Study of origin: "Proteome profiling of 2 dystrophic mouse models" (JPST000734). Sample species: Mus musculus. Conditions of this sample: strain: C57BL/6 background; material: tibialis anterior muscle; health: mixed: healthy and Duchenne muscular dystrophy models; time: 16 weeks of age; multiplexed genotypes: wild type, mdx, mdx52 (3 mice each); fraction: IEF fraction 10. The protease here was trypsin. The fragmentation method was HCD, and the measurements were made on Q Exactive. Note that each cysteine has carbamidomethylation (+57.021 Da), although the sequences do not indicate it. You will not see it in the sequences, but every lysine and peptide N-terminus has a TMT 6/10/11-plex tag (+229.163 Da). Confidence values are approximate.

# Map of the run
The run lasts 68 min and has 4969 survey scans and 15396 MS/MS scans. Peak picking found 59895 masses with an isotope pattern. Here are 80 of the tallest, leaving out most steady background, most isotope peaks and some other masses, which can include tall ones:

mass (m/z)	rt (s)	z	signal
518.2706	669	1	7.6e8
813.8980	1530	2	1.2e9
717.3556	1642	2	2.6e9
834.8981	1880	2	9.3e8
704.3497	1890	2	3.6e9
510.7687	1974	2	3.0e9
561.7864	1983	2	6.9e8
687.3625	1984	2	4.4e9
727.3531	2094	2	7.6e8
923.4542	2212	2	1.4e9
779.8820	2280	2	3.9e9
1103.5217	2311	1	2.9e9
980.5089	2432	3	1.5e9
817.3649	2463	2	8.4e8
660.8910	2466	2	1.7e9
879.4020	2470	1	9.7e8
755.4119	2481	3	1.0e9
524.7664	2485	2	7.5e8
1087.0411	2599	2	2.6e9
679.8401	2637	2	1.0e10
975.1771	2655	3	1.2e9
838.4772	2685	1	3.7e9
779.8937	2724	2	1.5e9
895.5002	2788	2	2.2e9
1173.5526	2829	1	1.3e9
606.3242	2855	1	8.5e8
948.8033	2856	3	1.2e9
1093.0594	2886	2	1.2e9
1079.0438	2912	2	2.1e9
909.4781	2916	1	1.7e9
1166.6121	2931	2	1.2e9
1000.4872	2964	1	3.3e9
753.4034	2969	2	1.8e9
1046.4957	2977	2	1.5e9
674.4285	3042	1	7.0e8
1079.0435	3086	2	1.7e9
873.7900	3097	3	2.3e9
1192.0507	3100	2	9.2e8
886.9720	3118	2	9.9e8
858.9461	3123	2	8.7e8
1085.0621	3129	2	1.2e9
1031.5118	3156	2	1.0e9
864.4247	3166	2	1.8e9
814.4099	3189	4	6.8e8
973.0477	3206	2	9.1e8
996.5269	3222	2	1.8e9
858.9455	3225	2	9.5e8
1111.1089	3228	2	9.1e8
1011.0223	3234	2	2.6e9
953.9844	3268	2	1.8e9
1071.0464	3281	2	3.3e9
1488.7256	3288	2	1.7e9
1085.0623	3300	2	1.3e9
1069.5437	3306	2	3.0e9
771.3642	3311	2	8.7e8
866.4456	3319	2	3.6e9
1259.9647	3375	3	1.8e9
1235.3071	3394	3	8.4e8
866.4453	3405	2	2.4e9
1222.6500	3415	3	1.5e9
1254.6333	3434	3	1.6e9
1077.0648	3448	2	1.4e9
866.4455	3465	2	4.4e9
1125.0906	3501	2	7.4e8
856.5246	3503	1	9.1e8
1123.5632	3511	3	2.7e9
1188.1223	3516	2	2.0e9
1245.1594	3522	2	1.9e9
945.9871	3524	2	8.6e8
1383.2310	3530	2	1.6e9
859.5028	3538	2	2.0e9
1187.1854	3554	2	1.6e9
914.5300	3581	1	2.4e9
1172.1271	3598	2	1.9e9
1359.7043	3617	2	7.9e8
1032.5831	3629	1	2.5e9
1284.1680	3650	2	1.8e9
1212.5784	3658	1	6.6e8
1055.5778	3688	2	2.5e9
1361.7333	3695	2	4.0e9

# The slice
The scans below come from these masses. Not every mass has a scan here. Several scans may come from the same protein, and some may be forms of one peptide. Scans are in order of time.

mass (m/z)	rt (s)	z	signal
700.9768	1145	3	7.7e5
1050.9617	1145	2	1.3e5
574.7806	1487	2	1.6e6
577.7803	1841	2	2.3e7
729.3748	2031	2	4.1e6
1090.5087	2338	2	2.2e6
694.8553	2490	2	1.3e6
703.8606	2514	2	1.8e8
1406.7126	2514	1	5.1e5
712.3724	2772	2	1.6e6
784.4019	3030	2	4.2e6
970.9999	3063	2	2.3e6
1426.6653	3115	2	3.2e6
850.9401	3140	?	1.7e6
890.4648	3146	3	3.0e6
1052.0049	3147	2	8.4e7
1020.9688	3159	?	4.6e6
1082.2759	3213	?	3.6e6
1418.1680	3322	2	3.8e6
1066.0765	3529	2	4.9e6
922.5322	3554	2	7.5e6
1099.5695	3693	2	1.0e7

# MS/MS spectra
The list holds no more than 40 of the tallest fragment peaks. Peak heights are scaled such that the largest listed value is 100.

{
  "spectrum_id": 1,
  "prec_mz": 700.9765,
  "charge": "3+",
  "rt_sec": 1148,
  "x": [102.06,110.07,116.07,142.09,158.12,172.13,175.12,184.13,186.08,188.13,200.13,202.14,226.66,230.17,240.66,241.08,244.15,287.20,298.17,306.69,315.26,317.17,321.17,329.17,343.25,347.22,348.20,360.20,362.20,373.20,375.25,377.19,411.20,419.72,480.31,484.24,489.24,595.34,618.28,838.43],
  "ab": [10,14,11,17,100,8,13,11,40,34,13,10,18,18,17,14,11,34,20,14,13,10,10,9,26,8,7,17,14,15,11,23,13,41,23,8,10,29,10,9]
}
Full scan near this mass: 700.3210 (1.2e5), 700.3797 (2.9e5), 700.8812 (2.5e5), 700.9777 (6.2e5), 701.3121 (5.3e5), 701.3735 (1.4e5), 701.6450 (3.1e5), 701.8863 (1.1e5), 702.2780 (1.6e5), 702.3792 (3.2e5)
Shortlist: {"IHDQDEEEEEEEGQR": 0.99}
From: NSFL1 cofactor p47 (Nsfl1c, Q9CZ44)
Ions assigned: {"immonium E": 102.06, "immonium H": 110.07, "y1": 175.12, "intact tag": 230.17, "b2²⁺": 240.66, "b3²⁺": 298.17, "a1": 315.26, "b1": 343.25, "y3": 360.20, "b4²⁺": 362.20, "b5-NH3²⁺": 411.20, "b5²⁺": 419.72, "b2": 480.31, "b6²⁺": 484.24, "y4": 489.24, "b3": 595.34, "y5": 618.28, "b5": 838.43}

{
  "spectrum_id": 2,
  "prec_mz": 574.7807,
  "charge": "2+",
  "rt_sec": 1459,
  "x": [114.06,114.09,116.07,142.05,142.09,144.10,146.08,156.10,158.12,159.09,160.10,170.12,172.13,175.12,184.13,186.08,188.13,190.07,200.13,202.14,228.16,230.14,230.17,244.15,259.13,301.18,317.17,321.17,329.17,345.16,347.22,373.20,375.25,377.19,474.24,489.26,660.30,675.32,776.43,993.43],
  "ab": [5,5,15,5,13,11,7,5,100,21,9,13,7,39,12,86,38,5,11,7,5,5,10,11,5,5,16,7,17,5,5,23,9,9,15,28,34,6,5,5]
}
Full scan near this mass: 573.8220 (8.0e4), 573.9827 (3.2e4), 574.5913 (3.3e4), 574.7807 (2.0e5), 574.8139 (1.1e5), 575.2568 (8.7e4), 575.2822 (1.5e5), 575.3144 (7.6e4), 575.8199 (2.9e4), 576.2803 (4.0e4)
Shortlist: {"EDADWQR": 0.75}
From: Junction-mediating and -regulatory protein (Jmy, Q9QXM1), if the peptide is right
Ions assigned: {"immonium W": 159.09, "y1": 175.12, "intact tag": 230.17, "b2": 474.24, "y3": 489.26, "b4": 660.30, "y5": 675.32}

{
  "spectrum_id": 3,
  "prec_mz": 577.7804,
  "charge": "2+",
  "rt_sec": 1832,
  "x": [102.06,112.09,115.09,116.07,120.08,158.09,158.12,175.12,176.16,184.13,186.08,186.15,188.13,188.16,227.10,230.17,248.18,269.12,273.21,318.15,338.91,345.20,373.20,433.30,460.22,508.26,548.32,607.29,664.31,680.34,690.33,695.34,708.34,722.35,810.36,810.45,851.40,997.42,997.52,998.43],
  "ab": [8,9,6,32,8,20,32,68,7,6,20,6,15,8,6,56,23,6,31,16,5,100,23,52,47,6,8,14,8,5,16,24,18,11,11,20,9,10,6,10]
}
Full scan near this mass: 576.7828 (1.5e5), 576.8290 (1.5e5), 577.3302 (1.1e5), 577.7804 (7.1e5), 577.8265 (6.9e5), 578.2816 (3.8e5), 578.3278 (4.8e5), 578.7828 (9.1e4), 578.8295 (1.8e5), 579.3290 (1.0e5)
Shortlist: {"DDFTE[Methyl]ER": 0.85, "DDFTEE[Methyl]R": 0.05}
From: Succinate dehydrogenase [ubiquinone] iron-sulfur subunit, mitochondrial (Sdhb, Q9CQA3)
Ions assigned (first sequence): {"immonium E": 102.06, "immonium R-NH3": 112.09, "immonium F": 120.08, "y1-NH3": 158.09, "y1": 175.12, "intact tag": 230.17, "b1": 345.20, "b2": 460.22, "b3": 607.29, "a4": 680.34, "b4-H2O": 690.33, "y5": 695.34, "b4": 708.34, "y6": 810.36, "b5": 851.40}

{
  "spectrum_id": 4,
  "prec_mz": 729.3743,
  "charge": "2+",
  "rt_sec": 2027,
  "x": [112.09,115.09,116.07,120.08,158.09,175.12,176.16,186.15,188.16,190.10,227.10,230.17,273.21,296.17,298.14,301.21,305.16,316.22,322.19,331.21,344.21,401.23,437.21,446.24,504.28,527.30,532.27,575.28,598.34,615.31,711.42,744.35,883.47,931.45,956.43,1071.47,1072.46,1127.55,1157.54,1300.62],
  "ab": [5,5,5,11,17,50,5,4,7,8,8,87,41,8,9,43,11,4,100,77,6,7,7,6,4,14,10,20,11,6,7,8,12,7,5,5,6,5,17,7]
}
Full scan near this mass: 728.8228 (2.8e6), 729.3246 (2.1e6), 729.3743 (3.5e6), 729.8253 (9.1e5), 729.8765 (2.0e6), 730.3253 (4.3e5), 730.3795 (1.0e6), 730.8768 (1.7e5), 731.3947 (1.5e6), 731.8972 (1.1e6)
Shortlist: {"APEALGDEDGVR": 0.99}
From: Josephin-2 (Josd2, Q9CR30)
Ions assigned: {"immonium R-NH3": 112.09, "y1-NH3": 158.09, "y1": 175.12, "int(PE)": 227.10, "intact tag": 230.17, "a1": 273.21, "int(PEA)": 298.14, "b1": 301.21, "y3": 331.21, "y4": 446.24, "b3": 527.30, "y5": 575.28, "b4": 598.34, "b5": 711.42, "b7": 883.47, "y9": 931.45, "b9": 1127.55, "y11": 1157.54}

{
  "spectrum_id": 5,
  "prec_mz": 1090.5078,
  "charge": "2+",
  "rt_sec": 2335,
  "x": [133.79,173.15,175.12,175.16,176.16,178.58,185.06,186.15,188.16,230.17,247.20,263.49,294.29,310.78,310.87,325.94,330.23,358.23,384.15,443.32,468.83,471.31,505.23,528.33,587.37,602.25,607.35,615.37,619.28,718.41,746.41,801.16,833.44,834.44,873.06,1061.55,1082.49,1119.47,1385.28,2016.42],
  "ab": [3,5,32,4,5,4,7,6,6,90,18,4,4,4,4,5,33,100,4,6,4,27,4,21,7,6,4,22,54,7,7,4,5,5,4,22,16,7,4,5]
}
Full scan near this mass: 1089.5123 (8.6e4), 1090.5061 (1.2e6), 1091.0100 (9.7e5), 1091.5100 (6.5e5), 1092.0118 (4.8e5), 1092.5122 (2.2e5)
Shortlist: {"QLGSMSLDEQQDNSNER": 0.99}
From: DDB1 and CUL4 associated factor 6 (Dcaf6, A0A0A6YW54)
Ions assigned: {"y1": 175.12, "intact tag": 230.17, "a1": 330.23, "b1": 358.23, "a2": 443.32, "b2": 471.31, "y4": 505.23, "b3": 528.33, "a4": 587.37, "y5-NH3": 602.25, "b4": 615.37, "y5": 619.28, "a5": 718.41, "b5": 746.41, "b6": 833.44, "b6 13C": 834.44, "b8": 1061.55, "y9": 1119.47}

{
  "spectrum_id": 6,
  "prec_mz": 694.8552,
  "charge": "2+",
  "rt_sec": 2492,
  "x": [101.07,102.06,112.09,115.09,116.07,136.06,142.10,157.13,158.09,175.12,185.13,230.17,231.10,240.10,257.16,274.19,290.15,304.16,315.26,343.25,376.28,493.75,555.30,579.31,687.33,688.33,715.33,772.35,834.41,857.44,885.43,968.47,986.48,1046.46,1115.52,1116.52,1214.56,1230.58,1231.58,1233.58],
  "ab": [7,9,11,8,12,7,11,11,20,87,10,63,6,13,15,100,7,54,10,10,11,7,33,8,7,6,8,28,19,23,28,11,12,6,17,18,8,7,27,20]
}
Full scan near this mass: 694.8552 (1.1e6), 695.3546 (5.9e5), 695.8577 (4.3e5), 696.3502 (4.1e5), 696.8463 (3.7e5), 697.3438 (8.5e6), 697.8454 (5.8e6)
Shortlist: {"LDD[Dehydrated]CGLTEVR": 0.45, "LD[Dehydrated]DCGLTEVR": 0.45}
From: Ribonuclease inhibitor (Rnh1, Q91VI7)
Ions assigned (first sequence): {"immonium E": 102.06, "immonium R-NH3": 112.09, "y1-NH3": 158.09, "y1": 175.12, "intact tag": 230.17, "int(TE)": 231.10, "y2-NH3": 257.16, "y2": 274.19, "a1": 315.26, "b1": 343.25, "b3": 555.30, "a4": 687.33, "b4": 715.33, "b5": 772.35, "y7": 834.41, "a6": 857.44, "b6": 885.43, "b7-H2O": 968.47, "b7": 986.48, "y9": 1046.46, "b8": 1115.52, "b8 13C": 1116.52}

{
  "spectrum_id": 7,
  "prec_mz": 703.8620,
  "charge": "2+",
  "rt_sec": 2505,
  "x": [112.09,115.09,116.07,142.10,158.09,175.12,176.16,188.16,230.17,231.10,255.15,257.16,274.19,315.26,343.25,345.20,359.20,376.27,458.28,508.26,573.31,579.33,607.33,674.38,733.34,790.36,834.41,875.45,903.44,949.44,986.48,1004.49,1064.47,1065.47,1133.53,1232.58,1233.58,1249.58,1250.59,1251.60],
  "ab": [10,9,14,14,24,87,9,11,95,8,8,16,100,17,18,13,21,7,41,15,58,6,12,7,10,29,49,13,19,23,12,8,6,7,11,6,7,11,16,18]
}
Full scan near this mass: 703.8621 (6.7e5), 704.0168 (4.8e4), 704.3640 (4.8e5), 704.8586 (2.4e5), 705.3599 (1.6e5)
Shortlist: {"LDDCGLTEVR": 0.99}
From: Ribonuclease inhibitor (Rnh1, Q91VI7)
Ions assigned: {"immonium R-NH3": 112.09, "y1-NH3": 158.09, "y1": 175.12, "intact tag": 230.17, "int(TE)": 231.10, "y2-NH3": 257.16, "y2": 274.19, "a1": 315.26, "b1": 343.25, "b2": 458.28, "b3": 573.31, "y6": 674.38, "b4": 733.34, "b5": 790.36, "y7": 834.41, "a6": 875.45, "b6": 903.44, "y8": 949.44, "b7-H2O": 986.48, "b7": 1004.49, "y9": 1064.47, "y9 13C": 1065.47, "b8": 1133.53}

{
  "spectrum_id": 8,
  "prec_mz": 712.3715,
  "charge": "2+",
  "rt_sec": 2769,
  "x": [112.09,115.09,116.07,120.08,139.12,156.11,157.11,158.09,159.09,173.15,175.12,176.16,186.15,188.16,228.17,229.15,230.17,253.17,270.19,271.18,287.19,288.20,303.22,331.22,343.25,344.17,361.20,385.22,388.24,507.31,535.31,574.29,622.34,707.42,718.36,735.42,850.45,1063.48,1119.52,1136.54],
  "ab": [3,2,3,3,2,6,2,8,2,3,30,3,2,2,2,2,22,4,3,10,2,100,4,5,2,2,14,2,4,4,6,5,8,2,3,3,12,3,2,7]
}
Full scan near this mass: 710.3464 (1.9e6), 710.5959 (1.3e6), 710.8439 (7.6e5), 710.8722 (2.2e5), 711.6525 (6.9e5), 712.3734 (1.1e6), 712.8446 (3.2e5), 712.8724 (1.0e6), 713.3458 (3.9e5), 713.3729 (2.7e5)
Shortlist: {"TGFSLDNGDLR": 0.99}
From: NSFL1 cofactor p47 (Nsfl1c, Q9CZ44)
Ions assigned: {"immonium R-NH3": 112.09, "immonium F": 120.08, "y1-H2O": 157.11, "y1-NH3": 158.09, "y1": 175.12, "intact tag": 230.17, "y2-H2O": 270.19, "y2-NH3": 271.18, "y2": 288.20, "a1": 303.22, "b1": 331.22, "y3-H2O": 385.22, "b2": 388.24, "a3": 507.31, "b3": 535.31, "y5": 574.29, "b4": 622.34, "a5": 707.42, "b5": 735.42, "b6": 850.45, "b9-NH3": 1119.52, "b9": 1136.54}

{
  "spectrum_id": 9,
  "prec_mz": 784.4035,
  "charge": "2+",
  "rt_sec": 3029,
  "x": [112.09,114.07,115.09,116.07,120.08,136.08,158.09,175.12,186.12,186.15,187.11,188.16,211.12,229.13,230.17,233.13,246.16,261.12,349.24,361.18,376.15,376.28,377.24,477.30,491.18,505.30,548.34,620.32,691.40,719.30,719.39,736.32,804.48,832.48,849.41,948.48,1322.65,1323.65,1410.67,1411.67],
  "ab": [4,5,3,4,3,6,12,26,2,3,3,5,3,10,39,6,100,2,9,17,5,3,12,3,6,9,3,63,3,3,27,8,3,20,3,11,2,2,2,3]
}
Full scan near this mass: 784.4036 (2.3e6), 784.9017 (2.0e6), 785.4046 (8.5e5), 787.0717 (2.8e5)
Shortlist: {"FQDVLPYDDAR": 0.99}
From: Tyrosine-protein phosphatase non-receptor type 21 (Ptpn21, Q62136)
Ions assigned: {"immonium R-NH3": 112.09, "immonium F": 120.08, "immonium Y": 136.08, "y1-NH3": 158.09, "y1": 175.12, "y2-NH3": 229.13, "intact tag": 230.17, "int(PY-CO)": 233.13, "y2": 246.16, "int(PY)": 261.12, "a1": 349.24, "y3": 361.18, "int(PYD)": 376.15, "b1": 377.24, "a2": 477.30, "int(PYDD)": 491.18, "b2": 505.30, "b3": 620.32, "a4": 691.40, "y6-NH3": 719.30, "b4": 719.39, "y6": 736.32, "a5": 804.48, "b5": 832.48, "y7": 849.41, "y8": 948.48, "b9": 1322.65, "b9 13C": 1323.65}

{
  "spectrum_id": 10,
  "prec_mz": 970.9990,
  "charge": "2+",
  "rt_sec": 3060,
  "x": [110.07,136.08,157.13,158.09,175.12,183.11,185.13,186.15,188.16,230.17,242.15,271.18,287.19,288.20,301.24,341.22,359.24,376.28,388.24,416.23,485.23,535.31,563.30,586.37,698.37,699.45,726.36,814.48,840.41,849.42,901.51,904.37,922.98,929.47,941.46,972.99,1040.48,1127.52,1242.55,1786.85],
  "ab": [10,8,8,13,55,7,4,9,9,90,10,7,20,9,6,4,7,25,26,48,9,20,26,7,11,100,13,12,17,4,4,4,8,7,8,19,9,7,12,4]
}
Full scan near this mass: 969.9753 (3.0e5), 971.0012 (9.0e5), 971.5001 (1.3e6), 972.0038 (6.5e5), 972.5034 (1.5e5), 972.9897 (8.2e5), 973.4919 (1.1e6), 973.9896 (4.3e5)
Shortlist: {"GEFYNEASN[Deamidated]LQVAIR": 0.99}
From: NADH dehydrogenase [ubiquinone] flavoprotein 1, mitochondrial (Ndufv1, Q91YT0)
Ions assigned: {"immonium Y": 136.08, "int(AI-CO)": 157.13, "y1-NH3": 158.09, "y1": 175.12, "int(AI)": 185.13, "intact tag": 230.17, "int(LQ)": 242.15, "y2-NH3": 271.18, "b1": 287.19, "y2": 288.20, "int(LQV)": 341.22, "y3": 359.24, "a2": 388.24, "b2": 416.23, "a3": 535.31, "b3": 563.30, "y5": 586.37, "a4": 698.37, "y6": 699.45, "b4": 726.36, "y7": 814.48, "b5": 840.41, "y8": 901.51, "b7": 1040.48, "b8": 1127.52, "b9": 1242.55}

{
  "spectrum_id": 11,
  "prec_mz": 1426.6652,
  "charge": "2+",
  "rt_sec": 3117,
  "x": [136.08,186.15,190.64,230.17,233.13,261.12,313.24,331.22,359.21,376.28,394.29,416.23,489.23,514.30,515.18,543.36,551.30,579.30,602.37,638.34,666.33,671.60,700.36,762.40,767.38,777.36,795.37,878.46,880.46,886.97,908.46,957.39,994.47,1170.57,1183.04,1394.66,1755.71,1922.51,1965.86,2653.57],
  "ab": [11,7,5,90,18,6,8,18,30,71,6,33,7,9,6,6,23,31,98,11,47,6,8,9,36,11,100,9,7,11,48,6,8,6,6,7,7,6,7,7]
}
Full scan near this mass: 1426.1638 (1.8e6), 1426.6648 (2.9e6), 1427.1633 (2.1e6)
Shortlist: {"EGYSELPYLDM[Oxidation]ESVCACPEK selected as M+1": 0.70, "EGYSELP[Oxidation]YLDMESVCACPEK selected as M+1": 0.15}
From: Serine--tRNA ligase, mitochondrial (Sars2, Q9JJL8)
Ions assigned (first sequence): {"immonium Y": 136.08, "intact tag": 230.17, "int(PY-CO)": 233.13, "int(PY)": 261.12, "a1": 331.22, "b1": 359.21, "y1": 376.28, "b2": 416.23, "int(PYLD)": 489.23, "a3": 551.30, "b3": 579.30, "y3": 602.37, "a4": 638.34, "b4": 666.33, "y4": 762.40, "a5": 767.38, "b5-H2O": 777.36, "b5": 795.37, "a6": 880.46, "b6": 908.46}

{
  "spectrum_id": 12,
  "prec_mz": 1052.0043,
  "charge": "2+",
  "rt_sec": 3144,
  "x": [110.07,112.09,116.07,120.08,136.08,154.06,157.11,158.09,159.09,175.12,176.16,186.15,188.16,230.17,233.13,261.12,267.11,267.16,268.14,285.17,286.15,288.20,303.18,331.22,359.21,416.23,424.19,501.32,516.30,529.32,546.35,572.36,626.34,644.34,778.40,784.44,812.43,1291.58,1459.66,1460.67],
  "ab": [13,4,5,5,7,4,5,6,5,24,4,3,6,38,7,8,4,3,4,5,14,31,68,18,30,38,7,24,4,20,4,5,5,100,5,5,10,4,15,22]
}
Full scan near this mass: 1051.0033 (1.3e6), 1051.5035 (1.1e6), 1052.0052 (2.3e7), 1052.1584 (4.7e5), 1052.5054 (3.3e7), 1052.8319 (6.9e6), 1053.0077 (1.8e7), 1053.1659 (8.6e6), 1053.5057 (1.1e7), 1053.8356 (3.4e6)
Shortlist: {"EGIDPAPYYWYTDQR": 0.99}
From: Asparagine--tRNA ligase, cytoplasmic (Nars1, Q8BP47)
Ions assigned: {"immonium R-NH3": 112.09, "immonium Y": 136.08, "y1-H2O": 157.11, "y1-NH3": 158.09, "immonium W": 159.09, "y1": 175.12, "intact tag": 230.17, "int(PY-CO)": 233.13, "int(PY)": 261.12, "y2-H2O": 285.17, "y2-NH3": 286.15, "y2": 303.18, "a1": 331.22, "b1": 359.21, "b2": 416.23, "int(PYY)": 424.19, "a3": 501.32, "b3": 529.32, "b4-H2O": 626.34, "b4": 644.34, "a6": 784.44, "b6": 812.43, "y9": 1291.58, "y11": 1459.66, "y11 13C": 1460.67}

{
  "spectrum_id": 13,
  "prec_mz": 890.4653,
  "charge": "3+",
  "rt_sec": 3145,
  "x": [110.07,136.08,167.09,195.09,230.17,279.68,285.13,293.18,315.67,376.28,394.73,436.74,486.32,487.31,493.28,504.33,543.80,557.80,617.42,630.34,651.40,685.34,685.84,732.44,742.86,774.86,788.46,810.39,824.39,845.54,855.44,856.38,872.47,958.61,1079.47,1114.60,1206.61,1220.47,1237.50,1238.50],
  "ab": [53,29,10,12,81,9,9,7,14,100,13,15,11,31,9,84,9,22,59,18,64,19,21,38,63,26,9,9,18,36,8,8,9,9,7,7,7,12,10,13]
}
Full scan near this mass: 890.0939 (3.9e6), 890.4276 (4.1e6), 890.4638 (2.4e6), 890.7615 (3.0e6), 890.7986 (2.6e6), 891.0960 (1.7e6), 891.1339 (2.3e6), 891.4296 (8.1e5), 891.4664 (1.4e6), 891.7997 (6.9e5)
Shortlist: {"ERDLELEM[Oxidation]GDDYILDLQK": 0.99}
From: GTP-binding protein 4 (Gtpbp4, Q99ME9)
Ions assigned: {"immonium Y": 136.08, "intact tag": 230.17, "b3²⁺": 315.67, "y1": 376.28, "b5²⁺": 436.74, "y2-H2O": 486.32, "y2-NH3": 487.31, "b6²⁺": 493.28, "y2": 504.33, "b7²⁺": 557.80, "y3": 617.42, "b3": 630.34, "y4": 732.44, "b11²⁺": 774.86, "y5": 845.54, "b5-NH3": 855.44, "b5": 872.47, "y6": 958.61, "b7": 1114.60}

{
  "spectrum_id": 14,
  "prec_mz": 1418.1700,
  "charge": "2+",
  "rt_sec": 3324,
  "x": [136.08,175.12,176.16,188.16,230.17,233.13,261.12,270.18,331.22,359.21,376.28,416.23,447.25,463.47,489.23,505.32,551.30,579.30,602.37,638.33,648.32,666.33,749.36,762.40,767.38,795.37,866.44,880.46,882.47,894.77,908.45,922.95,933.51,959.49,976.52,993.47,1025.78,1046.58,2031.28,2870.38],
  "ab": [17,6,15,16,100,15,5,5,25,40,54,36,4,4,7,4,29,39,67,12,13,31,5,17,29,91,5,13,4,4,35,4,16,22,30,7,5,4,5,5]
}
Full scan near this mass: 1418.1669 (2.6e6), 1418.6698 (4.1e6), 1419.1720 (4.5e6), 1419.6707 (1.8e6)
Shortlist: {"EGYSELPYLDMESVCACPEK": 0.99}
From: Serine--tRNA ligase, mitochondrial (Sars2, Q9JJL8)
Ions assigned: {"immonium Y": 136.08, "intact tag": 230.17, "int(PY-CO)": 233.13, "int(PY)": 261.12, "a1": 331.22, "b1": 359.21, "y1": 376.28, "b2": 416.23, "int(PYLD)": 489.23, "y2": 505.32, "a3": 551.30, "b3": 579.30, "y3": 602.37, "a4": 638.33, "b4-H2O": 648.32, "b4": 666.33, "y4": 762.40, "a5": 767.38, "b5": 795.37, "a6": 880.46, "b6": 908.45, "y6": 993.47}

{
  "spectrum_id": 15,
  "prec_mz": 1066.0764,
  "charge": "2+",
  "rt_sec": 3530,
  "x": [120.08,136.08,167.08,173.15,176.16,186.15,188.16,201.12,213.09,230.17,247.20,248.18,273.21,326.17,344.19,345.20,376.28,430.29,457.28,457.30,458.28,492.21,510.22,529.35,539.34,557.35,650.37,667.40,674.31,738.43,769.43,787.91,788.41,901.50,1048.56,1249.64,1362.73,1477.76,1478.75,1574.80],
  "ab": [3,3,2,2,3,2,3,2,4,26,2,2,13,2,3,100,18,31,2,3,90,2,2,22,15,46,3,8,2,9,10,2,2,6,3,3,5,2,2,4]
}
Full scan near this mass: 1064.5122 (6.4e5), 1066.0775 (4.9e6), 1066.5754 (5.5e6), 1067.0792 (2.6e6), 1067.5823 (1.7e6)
Shortlist: {"DLVPDLSNFYAQYK": 0.99}
From: Succinate dehydrogenase [ubiquinone] iron-sulfur subunit, mitochondrial (Sdhb, Q9CQA3)
Ions assigned: {"immonium F": 120.08, "immonium Y": 136.08, "int(LS)": 201.12, "int(PD)": 213.09, "intact tag": 230.17, "int(PDL)": 326.17, "b1": 345.20, "y1": 376.28, "a2": 430.29, "b2": 458.28, "a3": 529.35, "y2": 539.34, "b3": 557.35, "y3-NH3": 650.37, "y3": 667.40, "int(PDLSNF)": 674.31, "y4": 738.43, "b5": 769.43, "y11²⁺": 787.91, "y11²⁺ 13C": 788.41, "y5": 901.50, "y6": 1048.56, "y8": 1249.64, "y9": 1362.73, "y10": 1477.76, "y10 13C": 1478.75, "y11": 1574.80}

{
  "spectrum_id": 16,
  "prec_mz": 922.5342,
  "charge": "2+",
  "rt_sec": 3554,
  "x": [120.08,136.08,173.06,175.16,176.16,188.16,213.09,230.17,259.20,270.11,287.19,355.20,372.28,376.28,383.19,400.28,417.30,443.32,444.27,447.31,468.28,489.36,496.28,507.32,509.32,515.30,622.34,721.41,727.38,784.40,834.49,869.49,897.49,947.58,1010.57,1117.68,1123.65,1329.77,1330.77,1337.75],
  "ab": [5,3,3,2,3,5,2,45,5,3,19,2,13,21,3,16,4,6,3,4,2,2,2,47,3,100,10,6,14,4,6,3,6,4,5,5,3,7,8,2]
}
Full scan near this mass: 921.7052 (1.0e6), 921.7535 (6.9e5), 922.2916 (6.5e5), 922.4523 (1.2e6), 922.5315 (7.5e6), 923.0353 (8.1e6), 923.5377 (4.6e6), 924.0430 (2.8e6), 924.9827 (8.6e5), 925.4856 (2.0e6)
Shortlist: {"GLDPDGLLLVDMK": 0.99}
From: Hemicentin-2 (Hmcn2, A2AJ76)
Ions assigned: {"int(DG)": 173.06, "int(DP)": 213.09, "intact tag": 230.17, "a1": 259.20, "int(PDG)": 270.11, "b1": 287.19, "a2": 372.28, "y1": 376.28, "int(PDGL)": 383.19, "b2": 400.28, "int(PDGLL)": 496.28, "y2": 507.32, "b3": 515.30, "y3": 622.34, "y4": 721.41, "b5": 727.38, "b6": 784.40, "y5": 834.49, "a7": 869.49, "b7": 897.49, "y6": 947.58, "b8": 1010.57, "y8": 1117.68, "b9": 1123.65, "y10": 1329.77, "y10 13C": 1330.77, "b11": 1337.75}

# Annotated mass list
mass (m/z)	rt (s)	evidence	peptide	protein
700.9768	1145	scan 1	IHDQDEEEEEEEGQR	Nsfl1c
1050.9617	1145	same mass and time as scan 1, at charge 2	IHDQDEEEEEEEGQR	Nsfl1c
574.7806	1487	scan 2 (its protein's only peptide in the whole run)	EDADWQR (uncertain)	Jmy, if the peptide is right (rests on one peptide)
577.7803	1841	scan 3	DDFTE[Methyl]ER (site uncertain)	Sdhb
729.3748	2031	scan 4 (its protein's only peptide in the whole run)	APEALGDEDGVR	Josd2 (rests on one peptide)
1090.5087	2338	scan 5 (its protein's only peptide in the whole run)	QLGSMSLDEQQDNSNER	Dcaf6 (rests on one peptide)
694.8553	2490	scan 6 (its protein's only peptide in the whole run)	LDD[Dehydrated]CGLTEVR (site uncertain)	Rnh1 (rests on one peptide)
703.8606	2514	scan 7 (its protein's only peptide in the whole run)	LDDCGLTEVR	Rnh1 (rests on one peptide)
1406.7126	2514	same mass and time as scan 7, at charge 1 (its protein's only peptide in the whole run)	LDDCGLTEVR	Rnh1 (rests on one peptide)
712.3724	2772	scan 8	TGFSLDNGDLR	Nsfl1c
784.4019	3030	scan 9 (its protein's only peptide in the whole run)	FQDVLPYDDAR	Ptpn21 (rests on one peptide)
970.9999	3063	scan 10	GEFYNEASN[Deamidated]LQVAIR	Ndufv1
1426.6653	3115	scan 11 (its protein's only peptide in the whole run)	EGYSELPYLDM[Oxidation]ESVCACPEK selected as M+1 (site uncertain)	Sars2 (rests on one peptide)
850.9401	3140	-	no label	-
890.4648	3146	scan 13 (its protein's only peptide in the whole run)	ERDLELEM[Oxidation]GDDYILDLQK	Gtpbp4 (rests on one peptide)
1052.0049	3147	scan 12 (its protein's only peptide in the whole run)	EGIDPAPYYWYTDQR	Nars1 (rests on one peptide)
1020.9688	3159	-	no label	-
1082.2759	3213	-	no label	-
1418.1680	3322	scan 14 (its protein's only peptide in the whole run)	EGYSELPYLDMESVCACPEK	Sars2 (rests on one peptide)
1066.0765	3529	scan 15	DLVPDLSNFYAQYK	Sdhb
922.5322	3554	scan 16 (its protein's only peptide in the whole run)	GLDPDGLLLVDMK	Hmcn2 (rests on one peptide)
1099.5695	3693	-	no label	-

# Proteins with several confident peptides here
- Scans 1 and 8: 2 peptides of NSFL1 cofactor p47 (Nsfl1c, Q9CZ44). These scans cover residues 79-93 and 189-199 of its 370 residues.
- Scans 3 and 15: 2 peptides of Succinate dehydrogenase [ubiquinone] iron-sulfur subunit, mitochondrial (Sdhb, Q9CQA3). These scans cover residues 140-153 and 226-232 of its 282 residues.